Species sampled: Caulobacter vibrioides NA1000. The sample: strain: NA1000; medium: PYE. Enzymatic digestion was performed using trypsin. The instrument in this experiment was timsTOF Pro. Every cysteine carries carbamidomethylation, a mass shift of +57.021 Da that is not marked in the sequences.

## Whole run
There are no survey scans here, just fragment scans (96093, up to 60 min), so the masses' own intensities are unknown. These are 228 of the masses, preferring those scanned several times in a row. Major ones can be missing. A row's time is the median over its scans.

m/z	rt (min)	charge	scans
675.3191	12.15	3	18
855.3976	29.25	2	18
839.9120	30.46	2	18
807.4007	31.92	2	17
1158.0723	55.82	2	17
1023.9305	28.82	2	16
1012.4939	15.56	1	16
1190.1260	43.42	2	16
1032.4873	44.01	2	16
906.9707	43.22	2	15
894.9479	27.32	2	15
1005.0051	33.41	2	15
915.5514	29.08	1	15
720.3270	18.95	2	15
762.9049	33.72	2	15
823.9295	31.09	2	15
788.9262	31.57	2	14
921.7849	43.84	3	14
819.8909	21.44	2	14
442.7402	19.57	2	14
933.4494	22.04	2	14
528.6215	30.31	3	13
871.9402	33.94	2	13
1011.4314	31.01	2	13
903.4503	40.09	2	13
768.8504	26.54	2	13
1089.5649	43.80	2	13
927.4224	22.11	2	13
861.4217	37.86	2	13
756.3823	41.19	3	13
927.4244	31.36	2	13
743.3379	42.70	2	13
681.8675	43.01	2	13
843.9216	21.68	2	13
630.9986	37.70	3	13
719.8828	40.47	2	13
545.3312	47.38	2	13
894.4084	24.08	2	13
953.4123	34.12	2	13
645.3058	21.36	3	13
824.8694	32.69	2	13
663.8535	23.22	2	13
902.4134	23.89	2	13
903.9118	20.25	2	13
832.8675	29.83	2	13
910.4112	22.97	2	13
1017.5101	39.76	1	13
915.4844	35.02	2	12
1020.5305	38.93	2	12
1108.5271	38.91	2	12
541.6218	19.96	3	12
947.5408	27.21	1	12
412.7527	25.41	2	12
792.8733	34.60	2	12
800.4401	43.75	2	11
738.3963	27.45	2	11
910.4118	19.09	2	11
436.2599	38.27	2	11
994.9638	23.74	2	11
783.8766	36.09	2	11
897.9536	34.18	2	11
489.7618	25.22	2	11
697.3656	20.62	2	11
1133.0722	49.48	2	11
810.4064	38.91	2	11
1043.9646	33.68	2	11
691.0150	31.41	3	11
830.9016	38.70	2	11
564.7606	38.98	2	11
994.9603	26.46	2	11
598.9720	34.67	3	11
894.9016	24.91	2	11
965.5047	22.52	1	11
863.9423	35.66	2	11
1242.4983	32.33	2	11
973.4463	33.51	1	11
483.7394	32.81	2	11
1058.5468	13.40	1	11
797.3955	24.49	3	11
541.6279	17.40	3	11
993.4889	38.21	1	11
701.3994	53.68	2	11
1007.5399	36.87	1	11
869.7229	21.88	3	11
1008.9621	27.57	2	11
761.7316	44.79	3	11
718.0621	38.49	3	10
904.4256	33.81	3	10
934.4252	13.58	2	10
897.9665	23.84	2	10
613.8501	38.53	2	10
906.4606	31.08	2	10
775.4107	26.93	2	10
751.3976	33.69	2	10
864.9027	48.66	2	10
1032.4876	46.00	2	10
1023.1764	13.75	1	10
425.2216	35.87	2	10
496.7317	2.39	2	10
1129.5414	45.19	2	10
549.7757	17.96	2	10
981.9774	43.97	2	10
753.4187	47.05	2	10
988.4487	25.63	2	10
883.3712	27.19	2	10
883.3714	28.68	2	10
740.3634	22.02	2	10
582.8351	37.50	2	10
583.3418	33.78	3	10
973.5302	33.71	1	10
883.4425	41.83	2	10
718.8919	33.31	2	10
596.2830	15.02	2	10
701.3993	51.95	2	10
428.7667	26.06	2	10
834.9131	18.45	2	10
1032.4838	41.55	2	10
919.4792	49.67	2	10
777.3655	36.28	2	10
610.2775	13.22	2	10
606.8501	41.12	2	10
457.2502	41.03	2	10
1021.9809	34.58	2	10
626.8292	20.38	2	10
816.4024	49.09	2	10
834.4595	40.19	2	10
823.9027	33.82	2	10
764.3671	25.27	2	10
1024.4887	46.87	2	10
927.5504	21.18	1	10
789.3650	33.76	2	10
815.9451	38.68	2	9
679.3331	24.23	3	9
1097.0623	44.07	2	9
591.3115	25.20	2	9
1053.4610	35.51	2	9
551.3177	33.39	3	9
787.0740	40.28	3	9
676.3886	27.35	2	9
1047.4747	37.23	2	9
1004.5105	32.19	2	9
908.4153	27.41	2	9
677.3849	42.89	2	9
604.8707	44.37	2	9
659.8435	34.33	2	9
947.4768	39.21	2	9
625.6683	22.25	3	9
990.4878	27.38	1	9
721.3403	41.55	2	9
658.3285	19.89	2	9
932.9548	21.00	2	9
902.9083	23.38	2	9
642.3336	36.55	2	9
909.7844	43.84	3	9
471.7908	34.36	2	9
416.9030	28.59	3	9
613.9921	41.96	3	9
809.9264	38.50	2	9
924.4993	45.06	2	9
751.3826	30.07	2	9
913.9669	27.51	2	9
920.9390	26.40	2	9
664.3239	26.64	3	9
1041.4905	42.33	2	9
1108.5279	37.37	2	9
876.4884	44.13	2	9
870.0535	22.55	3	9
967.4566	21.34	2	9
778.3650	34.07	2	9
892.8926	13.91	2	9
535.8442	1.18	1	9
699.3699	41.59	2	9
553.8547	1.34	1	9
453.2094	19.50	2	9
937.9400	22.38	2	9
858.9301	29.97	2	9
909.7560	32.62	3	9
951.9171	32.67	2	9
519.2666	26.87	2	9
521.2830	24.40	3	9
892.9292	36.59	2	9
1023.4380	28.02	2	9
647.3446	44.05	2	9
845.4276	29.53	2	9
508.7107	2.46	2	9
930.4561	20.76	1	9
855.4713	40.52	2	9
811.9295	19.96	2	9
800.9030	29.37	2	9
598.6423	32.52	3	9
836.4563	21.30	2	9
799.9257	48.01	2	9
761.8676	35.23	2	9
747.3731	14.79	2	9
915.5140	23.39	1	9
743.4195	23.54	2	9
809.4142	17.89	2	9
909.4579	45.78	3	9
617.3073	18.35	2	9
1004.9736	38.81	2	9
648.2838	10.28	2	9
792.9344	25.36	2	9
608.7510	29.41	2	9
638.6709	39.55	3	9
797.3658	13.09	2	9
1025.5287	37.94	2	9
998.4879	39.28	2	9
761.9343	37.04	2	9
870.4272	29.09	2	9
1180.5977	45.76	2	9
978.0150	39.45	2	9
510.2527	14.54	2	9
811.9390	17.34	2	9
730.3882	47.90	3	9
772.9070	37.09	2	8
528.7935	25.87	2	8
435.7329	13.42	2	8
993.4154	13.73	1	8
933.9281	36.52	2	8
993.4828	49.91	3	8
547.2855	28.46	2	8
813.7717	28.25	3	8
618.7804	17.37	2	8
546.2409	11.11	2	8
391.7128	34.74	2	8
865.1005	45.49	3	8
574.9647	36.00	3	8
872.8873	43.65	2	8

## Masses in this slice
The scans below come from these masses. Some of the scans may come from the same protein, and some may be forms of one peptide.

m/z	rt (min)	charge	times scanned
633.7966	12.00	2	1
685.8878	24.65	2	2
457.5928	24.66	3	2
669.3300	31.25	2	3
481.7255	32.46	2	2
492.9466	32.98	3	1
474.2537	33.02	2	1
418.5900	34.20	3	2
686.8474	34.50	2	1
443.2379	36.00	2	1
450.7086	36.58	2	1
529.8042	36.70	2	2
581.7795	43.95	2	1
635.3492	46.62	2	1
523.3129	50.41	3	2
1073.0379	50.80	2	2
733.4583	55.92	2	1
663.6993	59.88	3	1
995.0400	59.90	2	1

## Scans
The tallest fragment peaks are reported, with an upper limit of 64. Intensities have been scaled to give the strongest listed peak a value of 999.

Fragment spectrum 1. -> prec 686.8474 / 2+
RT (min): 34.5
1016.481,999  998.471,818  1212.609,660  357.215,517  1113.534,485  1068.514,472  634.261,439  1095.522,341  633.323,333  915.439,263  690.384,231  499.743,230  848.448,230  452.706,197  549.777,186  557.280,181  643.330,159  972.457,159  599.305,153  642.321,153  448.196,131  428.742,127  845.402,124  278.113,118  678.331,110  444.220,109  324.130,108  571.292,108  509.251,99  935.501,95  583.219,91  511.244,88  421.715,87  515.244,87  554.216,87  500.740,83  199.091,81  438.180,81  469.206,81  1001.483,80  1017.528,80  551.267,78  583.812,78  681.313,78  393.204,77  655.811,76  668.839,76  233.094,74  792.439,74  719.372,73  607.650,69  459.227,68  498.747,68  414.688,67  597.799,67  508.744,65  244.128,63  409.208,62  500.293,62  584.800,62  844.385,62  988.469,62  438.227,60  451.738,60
Fragment assignments: b9 1016.481 | b9-H2O 998.471 | b11 1212.609 | y4 357.215 | b10 1113.534 | b5 634.261 | b10-H2O 1095.522 | b12-H2O++ 633.323 | b8 915.439 | b9-H2O++ 499.743 | b10++ 557.280 | b12++ 642.321 | b3 448.196 | precursor-NH3++ 678.331 | int HGE 324.130 | b11-H2O++ 597.799 | b9++ 508.744 | b7 844.385
Peptide call: YFHGEPLATPVAA
Posterior probability: 0.99

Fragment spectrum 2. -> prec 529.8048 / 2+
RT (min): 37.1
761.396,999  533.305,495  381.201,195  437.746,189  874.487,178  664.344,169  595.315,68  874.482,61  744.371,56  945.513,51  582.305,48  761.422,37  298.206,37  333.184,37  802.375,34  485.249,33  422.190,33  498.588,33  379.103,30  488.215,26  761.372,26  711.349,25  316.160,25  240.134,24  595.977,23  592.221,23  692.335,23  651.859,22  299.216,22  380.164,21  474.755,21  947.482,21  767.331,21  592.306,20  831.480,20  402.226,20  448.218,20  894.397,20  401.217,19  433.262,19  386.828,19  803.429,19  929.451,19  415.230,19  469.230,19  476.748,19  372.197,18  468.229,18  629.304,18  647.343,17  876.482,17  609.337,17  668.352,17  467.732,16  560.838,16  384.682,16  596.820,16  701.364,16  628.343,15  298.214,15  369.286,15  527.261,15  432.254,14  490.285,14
Fragment assignments: y7 761.396 | y5 533.305 | y7++ 381.201 | y8++ 437.746 | y6 664.344 | y8 874.482 | y7-NH3 744.371 | y9 945.513 | y3 333.184 | y3-NH3 316.160 | y4-NH3 415.230 | y7-H2O++ 372.197 | b6-H2O 609.337 | b3 298.214 | y4 432.254
Peptide call: LALPMTVSAR
Posterior probability: 0.99

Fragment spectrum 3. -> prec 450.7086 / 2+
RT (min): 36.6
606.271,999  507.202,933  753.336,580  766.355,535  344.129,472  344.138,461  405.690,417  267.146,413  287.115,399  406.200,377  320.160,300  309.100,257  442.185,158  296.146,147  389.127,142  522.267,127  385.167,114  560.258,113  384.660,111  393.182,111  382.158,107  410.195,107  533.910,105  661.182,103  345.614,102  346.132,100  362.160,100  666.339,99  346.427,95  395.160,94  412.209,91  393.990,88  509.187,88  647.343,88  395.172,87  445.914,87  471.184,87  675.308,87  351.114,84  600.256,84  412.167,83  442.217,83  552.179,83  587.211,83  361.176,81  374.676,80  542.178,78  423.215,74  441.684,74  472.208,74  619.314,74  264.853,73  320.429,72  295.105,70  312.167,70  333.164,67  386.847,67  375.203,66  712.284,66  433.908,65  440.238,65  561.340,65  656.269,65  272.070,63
Fragment assignments: y5 606.271 | y4 507.202 | y6 753.336 | y3 344.138 | a2 267.146 | y2 287.115 | int VYG 320.160
Peptide call: FFVYGMH
Posterior probability: 0.99

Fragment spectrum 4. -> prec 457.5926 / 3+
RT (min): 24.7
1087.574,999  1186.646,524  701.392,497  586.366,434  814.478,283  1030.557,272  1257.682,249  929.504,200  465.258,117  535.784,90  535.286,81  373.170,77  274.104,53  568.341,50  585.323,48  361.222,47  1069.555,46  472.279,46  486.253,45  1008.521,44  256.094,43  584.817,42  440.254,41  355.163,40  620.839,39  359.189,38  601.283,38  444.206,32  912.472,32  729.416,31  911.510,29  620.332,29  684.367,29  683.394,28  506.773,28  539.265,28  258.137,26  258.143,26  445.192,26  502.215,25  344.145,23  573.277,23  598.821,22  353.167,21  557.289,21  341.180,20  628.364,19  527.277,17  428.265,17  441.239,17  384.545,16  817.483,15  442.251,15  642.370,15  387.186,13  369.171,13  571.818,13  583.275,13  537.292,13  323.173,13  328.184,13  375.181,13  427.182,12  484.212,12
Fragment assignments: y10 1087.574 | y11 1186.646 | y6 701.392 | y5 586.366 | y7 814.478 | y9 1030.557 | y12 1257.682 | y8 929.504 | y8++ 465.258 | y10-NH3++ 535.784 | y10-H2O++ 535.286 | int VGTD 373.170 | int GTD 274.104 | y11-H2O++ isotope 585.323 | y3 361.222 | y10-H2O 1069.555 | int GTD-H2O 256.094 | y11-H2O++ 584.817 | y4-H2O 440.254 | y12-NH3++ 620.839 | y8-NH3 912.472 | y8-H2O 911.510 | y12-H2O++ 620.332 | y6-NH3 684.367 | y6-H2O 683.394 | y9-H2O++ 506.773 | int VGT 258.143 | int TDID 445.192 | int DID 344.145 | b12++ 598.821 | b6 557.289 | int DKP 341.180 | y4-NH3 441.239 | int GTDI 387.186
Peptide call: LAVGTDIDKPSVR
Posterior probability: 0.99

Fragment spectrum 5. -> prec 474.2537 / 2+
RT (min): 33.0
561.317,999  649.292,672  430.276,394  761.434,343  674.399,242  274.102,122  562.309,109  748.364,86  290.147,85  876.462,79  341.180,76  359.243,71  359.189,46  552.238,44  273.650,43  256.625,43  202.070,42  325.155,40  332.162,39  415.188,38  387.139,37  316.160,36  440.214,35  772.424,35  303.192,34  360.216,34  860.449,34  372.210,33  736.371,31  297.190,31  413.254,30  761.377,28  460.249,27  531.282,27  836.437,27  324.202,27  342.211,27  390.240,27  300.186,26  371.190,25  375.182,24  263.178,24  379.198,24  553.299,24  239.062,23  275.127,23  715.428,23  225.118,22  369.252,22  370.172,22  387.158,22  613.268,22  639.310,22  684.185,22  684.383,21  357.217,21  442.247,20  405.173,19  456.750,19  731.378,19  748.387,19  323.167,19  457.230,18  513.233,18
Fragment assignments: y5 561.317 | y4 430.276 | y7 761.434 | y6 674.399 | b3 274.102 | y8 876.462 | y3 359.243 | int SLM 332.162 | y7-H2O++ 372.210 | y4-NH3 413.254 | y3-NH3 342.211
Peptide call: ADSLMALAR
Posterior probability: 0.99
Further peaks fit a co-eluting peptide: SLVPFDDR [z=2] - y2 290.147 | y3 405.173 | y4 552.238 | y5 649.292 | y6 748.364

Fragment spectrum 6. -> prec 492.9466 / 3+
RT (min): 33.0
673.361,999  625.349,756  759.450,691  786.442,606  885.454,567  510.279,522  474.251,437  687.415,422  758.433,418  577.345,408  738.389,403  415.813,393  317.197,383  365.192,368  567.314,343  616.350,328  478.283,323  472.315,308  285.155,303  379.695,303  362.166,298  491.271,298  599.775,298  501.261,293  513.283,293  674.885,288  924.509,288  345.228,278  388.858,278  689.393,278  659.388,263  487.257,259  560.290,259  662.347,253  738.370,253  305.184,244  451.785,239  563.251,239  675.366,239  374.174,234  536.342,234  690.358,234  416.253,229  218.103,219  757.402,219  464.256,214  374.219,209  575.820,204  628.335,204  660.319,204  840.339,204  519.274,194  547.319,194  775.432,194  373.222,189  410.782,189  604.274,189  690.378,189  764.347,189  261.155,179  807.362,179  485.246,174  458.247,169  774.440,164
Fragment assignments: y7 673.361 | y13++ 625.349 | y8 786.442 | y3 317.197 | int GLGH 365.192 | y12-NH3++ 567.314 | y6 616.350 | y14++ 674.885 | y4 416.253 | y12++ 575.820 | y11++ 547.319
Peptide call: AGVVGLGHIGEAVAAR
Posterior probability: 0.99

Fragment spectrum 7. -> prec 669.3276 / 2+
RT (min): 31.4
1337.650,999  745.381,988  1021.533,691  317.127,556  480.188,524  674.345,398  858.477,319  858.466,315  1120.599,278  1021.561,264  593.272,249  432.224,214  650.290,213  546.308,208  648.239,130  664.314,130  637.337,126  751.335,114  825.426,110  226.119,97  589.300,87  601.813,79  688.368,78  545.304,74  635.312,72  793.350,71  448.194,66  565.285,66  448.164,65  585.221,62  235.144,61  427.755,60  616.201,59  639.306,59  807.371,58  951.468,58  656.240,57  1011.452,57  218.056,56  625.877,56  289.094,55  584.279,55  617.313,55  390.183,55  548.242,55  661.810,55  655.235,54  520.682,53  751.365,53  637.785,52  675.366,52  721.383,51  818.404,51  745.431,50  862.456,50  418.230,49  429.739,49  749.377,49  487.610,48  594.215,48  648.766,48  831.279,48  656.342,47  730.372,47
Fragment assignments: precursor 1337.650 | y6 745.381 | y8 1021.533 | b3 317.127 | b4 480.188 | y5 674.345 | y7 858.466 | y9 1120.599 | b5 593.272 | y3 432.224 | b6 664.314 | y4 545.304 | b7 793.350 | b2 218.056 | y7++ 429.739 | y5-H2O 656.342
Peptide call: GCVYIAEIQER
Posterior probability: 0.99

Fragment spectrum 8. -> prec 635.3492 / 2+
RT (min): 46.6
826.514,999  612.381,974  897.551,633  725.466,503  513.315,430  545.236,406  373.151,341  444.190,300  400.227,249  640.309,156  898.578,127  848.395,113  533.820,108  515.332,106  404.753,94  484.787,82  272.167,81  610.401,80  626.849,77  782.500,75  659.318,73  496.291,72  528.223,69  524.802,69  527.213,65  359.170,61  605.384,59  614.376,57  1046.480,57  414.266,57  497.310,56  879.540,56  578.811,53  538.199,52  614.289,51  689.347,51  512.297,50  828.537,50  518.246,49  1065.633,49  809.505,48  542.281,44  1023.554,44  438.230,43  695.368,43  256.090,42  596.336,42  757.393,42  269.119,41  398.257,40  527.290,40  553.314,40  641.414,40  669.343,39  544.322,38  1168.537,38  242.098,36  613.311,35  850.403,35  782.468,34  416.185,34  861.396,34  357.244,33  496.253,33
Fragment assignments: y7 826.514 | y5 612.381 | y8 897.551 | y6 725.466 | y4 513.315 | b5 545.236 | b3 373.151 | b4 444.190 | y3 400.227 | b6-H2O 640.309 | y7-H2O++ 404.753 | y4-NH3 496.291 | int WAT 359.170 | y8-H2O 879.540 | y9-H2O 1065.633 | b7 757.393
Peptide call: DAWATLVLQRP
Posterior probability: 0.99

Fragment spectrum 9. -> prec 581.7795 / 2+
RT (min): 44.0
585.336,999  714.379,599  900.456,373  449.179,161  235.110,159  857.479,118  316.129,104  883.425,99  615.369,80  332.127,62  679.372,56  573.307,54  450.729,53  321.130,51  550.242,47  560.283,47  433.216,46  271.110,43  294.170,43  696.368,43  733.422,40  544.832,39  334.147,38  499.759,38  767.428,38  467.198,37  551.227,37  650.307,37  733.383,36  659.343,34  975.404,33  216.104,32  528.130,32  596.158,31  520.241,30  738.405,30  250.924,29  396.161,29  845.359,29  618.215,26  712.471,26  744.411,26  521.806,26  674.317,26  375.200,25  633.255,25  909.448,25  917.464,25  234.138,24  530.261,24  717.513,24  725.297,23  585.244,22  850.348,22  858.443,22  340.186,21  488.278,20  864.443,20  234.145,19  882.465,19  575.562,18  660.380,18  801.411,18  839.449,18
Fragment assignments: y5 585.336 | y6 714.379 | y7 900.456 | b3 449.179 | a2 235.110 | int WE 316.129 | y7-NH3 883.425 | y7++ 450.729 | y6-H2O 696.368 | y3 375.200 | int EPL 340.186 | y4 488.278
Peptide call: DFWEPLEAR
Posterior probability: 0.99

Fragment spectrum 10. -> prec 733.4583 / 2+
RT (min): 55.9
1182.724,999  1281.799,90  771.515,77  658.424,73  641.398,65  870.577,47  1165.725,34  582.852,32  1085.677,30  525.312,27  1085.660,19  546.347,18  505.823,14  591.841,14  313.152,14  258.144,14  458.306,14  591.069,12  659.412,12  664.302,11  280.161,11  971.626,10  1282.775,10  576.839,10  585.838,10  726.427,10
Fragment assignments: y12 1182.724 | y13 1281.799 | y7 771.515 | y6 658.424 | y13++ 641.398 | y8 870.577 | y12-H2O++ 582.852 | y11 1085.660 | y10-H2O++ 505.823 | int PGGT 313.152 | int GTV 258.144 | y4 458.306 | y9 971.626
Peptide call: ALVPGGTVILSGLLR
Posterior probability: 0.99

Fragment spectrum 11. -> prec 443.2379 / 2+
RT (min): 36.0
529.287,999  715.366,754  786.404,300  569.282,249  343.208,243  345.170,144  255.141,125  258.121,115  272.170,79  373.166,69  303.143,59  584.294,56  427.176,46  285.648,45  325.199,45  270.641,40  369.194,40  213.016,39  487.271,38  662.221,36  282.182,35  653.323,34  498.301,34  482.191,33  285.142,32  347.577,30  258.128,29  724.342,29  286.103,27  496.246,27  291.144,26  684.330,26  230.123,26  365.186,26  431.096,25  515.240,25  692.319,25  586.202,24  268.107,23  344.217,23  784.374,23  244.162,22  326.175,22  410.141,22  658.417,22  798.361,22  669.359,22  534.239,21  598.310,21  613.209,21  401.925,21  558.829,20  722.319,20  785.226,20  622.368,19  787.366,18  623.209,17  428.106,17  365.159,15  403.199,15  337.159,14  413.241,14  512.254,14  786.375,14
Fragment assignments: y4 529.287 | y5 715.366 | y6 786.404 | y3 343.208 | int WW-CO 345.170 | int AW 258.121 | y2 272.170 | int WW 373.166 | y3-H2O 325.199 | int AWWA 515.240
Peptide call: VAWWAPR
Posterior probability: 0.99

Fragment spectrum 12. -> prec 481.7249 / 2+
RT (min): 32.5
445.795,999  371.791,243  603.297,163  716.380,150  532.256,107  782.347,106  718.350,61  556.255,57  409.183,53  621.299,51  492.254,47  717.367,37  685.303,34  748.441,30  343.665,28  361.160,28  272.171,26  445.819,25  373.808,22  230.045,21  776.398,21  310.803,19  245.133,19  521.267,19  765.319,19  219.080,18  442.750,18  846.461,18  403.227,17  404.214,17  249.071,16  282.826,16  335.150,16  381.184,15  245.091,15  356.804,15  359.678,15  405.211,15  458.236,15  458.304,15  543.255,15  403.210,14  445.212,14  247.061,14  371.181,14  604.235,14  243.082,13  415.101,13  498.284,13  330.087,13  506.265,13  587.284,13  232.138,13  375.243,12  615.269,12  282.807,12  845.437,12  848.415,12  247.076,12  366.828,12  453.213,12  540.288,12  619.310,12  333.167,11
Fragment assignments: y5 603.297 | y6 716.380 | y4 532.256 | y2 272.171 | a2 219.080 | y3 403.210 | b2 247.076
Peptide call: DMLAEMPR
Posterior probability: 0.99

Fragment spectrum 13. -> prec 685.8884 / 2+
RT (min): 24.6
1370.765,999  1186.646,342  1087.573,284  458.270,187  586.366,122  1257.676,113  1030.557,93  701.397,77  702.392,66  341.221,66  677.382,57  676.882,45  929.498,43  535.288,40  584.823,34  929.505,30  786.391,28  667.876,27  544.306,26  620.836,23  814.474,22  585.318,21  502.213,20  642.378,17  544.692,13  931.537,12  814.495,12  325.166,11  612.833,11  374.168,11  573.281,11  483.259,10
Same neutral mass as scan 4, at another charge and at about the same time. Shared peaks include scan 4's y5, y6, y7, y8, y9, y10, y11 and y12.
Fragment assignments: precursor 1370.765 | y11 1186.646 | y10 1087.573 | y4 458.270 | y5 586.366 | y12 1257.676 | y9 1030.557 | y6 701.397 | b4 341.221 | precursor-NH3++ 677.382 | precursor-H2O++ 676.882 | y10-H2O++ 535.288 | y11-H2O++ 584.823 | y8 929.505 | y12-NH3++ 620.836 | y7 814.474 | y11-NH3++ 585.318
Peptide call: LAVGTDIDKPSVR
Posterior probability: 0.99

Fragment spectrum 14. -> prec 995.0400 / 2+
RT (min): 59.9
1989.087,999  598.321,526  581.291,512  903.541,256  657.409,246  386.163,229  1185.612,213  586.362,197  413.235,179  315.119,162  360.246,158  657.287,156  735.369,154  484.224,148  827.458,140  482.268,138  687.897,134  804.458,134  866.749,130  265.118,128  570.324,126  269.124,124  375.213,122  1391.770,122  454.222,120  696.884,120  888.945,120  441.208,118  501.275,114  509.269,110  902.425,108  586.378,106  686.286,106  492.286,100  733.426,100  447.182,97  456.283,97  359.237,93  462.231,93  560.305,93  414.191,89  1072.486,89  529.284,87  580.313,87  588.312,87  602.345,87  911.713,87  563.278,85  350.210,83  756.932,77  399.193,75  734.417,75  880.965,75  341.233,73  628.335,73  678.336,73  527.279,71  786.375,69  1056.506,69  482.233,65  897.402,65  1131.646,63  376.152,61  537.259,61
Fragment assignments: b6 598.321 | b6-NH3 581.291 | y8 903.541 | y6 657.409 | int AENA 386.163 | b11 1185.612 | y5 586.362 | b4 413.235 | int PYDLVF 735.369 | y7 804.458 | a6 570.324 | y12 1391.770 | y16++ 888.945 | b5-H2O 509.269 | int APYD 447.182 | y3 359.237 | b6-H2O 580.313 | b7-NH3 678.336 | b5 527.279 | y10 1131.646
Peptide call: LVAENAPYDLVFANILAR
Posterior probability: 0.99

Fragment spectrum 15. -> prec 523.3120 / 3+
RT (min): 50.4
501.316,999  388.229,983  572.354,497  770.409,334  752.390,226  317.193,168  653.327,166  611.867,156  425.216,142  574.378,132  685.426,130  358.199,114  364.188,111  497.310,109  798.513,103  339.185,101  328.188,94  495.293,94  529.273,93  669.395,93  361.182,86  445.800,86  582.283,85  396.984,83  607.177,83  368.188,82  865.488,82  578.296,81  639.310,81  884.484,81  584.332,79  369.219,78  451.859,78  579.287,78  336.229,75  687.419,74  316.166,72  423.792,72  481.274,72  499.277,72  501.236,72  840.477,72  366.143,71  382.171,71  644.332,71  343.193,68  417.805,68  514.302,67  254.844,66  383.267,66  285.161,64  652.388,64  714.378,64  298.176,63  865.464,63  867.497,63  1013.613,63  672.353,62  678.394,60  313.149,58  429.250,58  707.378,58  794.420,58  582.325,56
Fragment assignments: y5 501.316 | y4 388.229 | y6 572.354 | b9 770.409 | b9-H2O 752.390 | y3 317.193 | y14-H2O++ 611.867 | y7 685.426 | y8 798.513 | b3 328.188 | b10-H2O 865.488 | y11 1013.613 | y15++ 678.394
Peptide call: VLDVGAGTGLLAIAAAR
Posterior probability: 0.99

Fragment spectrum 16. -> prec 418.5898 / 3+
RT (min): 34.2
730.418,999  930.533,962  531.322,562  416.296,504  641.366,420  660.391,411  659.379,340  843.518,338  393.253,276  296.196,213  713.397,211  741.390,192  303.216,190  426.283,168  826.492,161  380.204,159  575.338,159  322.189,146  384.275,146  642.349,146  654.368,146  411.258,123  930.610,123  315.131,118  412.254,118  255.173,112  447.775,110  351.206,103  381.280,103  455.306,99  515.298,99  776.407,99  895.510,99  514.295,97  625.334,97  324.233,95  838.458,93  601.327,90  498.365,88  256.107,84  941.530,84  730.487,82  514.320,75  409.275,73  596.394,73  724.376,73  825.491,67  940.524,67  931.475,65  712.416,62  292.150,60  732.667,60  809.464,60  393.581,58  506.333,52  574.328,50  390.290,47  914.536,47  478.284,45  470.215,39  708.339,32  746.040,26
Fragment assignments: y6 730.418 | y8 930.533 | y4 531.322 | y3 416.296 | y5-H2O 641.366 | y5 659.379 | b4-H2O 393.253 | y6-NH3 713.397 | y2 303.216 | y5-NH3 642.349 | b4 411.258 | int AQD 315.131 | y4-NH3 514.295 | b8 838.458 | y7-H2O 825.491 | y6-H2O 712.416 | b5-H2O 506.333
Peptide call: PLISLAQDIKR
Posterior probability: 0.99

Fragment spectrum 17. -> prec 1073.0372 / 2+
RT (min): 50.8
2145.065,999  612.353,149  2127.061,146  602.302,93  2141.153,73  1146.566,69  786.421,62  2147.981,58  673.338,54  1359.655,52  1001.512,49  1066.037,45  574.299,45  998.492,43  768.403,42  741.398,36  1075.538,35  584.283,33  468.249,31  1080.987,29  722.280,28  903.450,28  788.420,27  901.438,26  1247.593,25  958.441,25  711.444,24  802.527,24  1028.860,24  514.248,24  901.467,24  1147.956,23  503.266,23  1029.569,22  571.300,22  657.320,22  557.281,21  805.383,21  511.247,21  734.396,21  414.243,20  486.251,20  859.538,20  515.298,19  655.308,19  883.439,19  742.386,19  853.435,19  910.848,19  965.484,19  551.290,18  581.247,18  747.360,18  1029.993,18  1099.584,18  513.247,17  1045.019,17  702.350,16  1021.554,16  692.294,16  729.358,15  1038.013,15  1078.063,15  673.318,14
Fragment assignments: precursor 2145.065 | y6 612.353 | b7 602.302 | b9 786.421 | b8 673.338 | y12 1359.655 | y9 998.492 | b9-H2O 768.403 | y7 741.398 | b7-H2O 584.283 | b10 901.438 | y4 414.243 | y5 515.298 | b10-H2O 883.439 | b6-H2O 513.247
Peptide call: AGTLGMAALDVFEQEPTPAAR
Posterior probability: 0.90

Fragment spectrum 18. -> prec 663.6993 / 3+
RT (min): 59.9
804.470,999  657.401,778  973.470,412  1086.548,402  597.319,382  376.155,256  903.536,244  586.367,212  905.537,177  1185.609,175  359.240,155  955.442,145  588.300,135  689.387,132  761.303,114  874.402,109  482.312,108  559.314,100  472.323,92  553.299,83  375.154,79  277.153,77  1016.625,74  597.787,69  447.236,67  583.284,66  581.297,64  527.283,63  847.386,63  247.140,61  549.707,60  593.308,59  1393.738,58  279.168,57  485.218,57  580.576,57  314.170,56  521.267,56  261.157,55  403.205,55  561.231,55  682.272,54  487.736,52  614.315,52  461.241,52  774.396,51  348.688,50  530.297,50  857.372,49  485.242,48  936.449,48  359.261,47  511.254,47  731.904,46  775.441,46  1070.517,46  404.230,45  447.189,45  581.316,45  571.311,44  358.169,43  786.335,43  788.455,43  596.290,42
The same neutral mass as scan 14, in a different charge state and at about the same time. Shared peaks include that scan's b5, b11, y3, y5, y6, y7 and y8.
Fragment assignments: y7 804.470 | y6 657.401 | b9 973.470 | b10 1086.548 | y8 903.536 | y5 586.367 | b11 1185.609 | y3 359.240 | b9-H2O 955.442 | int PYDLV 588.300 | y4 472.323 | y9 1016.625 | b6-NH3 581.297 | b5 527.283 | y13++ 731.904 | int APYD 447.189
Peptide call: LVAENAPYDLVFANILAR
Posterior probability: 0.90

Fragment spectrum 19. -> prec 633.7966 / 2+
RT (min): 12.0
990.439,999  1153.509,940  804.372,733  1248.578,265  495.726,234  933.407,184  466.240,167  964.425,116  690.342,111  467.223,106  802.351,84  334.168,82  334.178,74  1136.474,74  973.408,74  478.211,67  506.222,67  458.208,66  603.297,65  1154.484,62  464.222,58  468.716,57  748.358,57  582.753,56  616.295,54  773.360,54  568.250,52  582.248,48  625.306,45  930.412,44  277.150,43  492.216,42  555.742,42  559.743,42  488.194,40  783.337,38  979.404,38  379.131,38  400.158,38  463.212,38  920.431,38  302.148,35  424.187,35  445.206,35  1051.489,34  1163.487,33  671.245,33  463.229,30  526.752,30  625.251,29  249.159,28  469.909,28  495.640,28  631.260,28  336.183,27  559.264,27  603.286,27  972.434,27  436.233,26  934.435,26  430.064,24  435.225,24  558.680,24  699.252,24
Fragment assignments: y9 990.439 | y10 1153.509 | y7 804.372 | y9++ 495.726 | y8 933.407 | y3 466.240 | b9 964.425 | y5 690.342 | b3 334.178 | y10-NH3 1136.474 | y9-NH3 973.408 | y8-H2O++ 458.208 | y4 603.297 | y10-H2O++ 568.250 | b2 277.150 | b8-H2O 783.337 | b4 463.212 | b4-H2O 445.206 | a2 249.159 | y9-H2O 972.434 | a4 435.225
Peptide call: LYGEGGSHYQR
Posterior probability: 0.99

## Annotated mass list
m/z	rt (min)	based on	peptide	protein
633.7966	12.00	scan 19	LYGEGGSHYQR	2'-deoxycytidine 5'-triphosphate deaminase (A0A0H3C8S3)
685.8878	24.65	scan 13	LAVGTDIDKPSVR	prmA
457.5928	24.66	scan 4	LAVGTDIDKPSVR	prmA
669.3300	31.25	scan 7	GCVYIAEIQER	2'-deoxycytidine 5'-triphosphate deaminase (A0A0H3C8S3)
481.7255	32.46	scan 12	DMLAEMPR	Gluconate 2-dehydrogenase (A0A0H3C9W1)
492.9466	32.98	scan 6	AGVVGLGHIGEAVAAR	Gluconate 2-dehydrogenase (A0A0H3C9W1)
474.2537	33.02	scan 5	ADSLMALAR	Gluconate 2-dehydrogenase (A0A0H3C9W1)
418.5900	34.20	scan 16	PLISLAQDIKR	prmA
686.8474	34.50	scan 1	YFHGEPLATPVAA	Gluconate 2-dehydrogenase (A0A0H3C9W1)
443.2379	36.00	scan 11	VAWWAPR	Gluconate 2-dehydrogenase (A0A0H3C9W1)
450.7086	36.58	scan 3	FFVYGMH	prmA
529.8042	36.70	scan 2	LALPMTVSAR	2'-deoxycytidine 5'-triphosphate deaminase (A0A0H3C8S3)
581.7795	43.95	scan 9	DFWEPLEAR	2'-deoxycytidine 5'-triphosphate deaminase (A0A0H3C8S3)
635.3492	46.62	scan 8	DAWATLVLQRP	prmA
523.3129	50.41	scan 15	VLDVGAGTGLLAIAAAR	prmA
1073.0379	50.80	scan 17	AGTLGMAALDVFEQEPTPAAR	Gluconate 2-dehydrogenase (A0A0H3C9W1)
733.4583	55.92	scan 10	ALVPGGTVILSGLLR	prmA
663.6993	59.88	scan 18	LVAENAPYDLVFANILAR	prmA
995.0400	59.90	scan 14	LVAENAPYDLVFANILAR	prmA

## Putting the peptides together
- Scans 1, 5, 6, 11, 12 and 17: 6 peptides of Gluconate 2-dehydrogenase (CCNA_02230, A0A0H3C9W1). These scans cover residues 65-72, 153-168, 176-182, 191-199, 252-272 and 307-319 of its 319 residues.
- Scans 2, 7, 9 and 19: 4 peptides of 2'-deoxycytidine 5'-triphosphate deaminase (CCNA_02320, A0A0H3C8S3). These scans cover residues 86-106, 212-220 and 318-328 of its 341 residues.
- Scans 3, 4, 8, 10, 13, 14, 15, 16 and 18: 7 peptides of Ribosomal protein L11 methyltransferase (prmA, Q9A838). These scans cover residues 100-106, 153-169, 174-186, 211-254 and 278-288 of its 288 residues.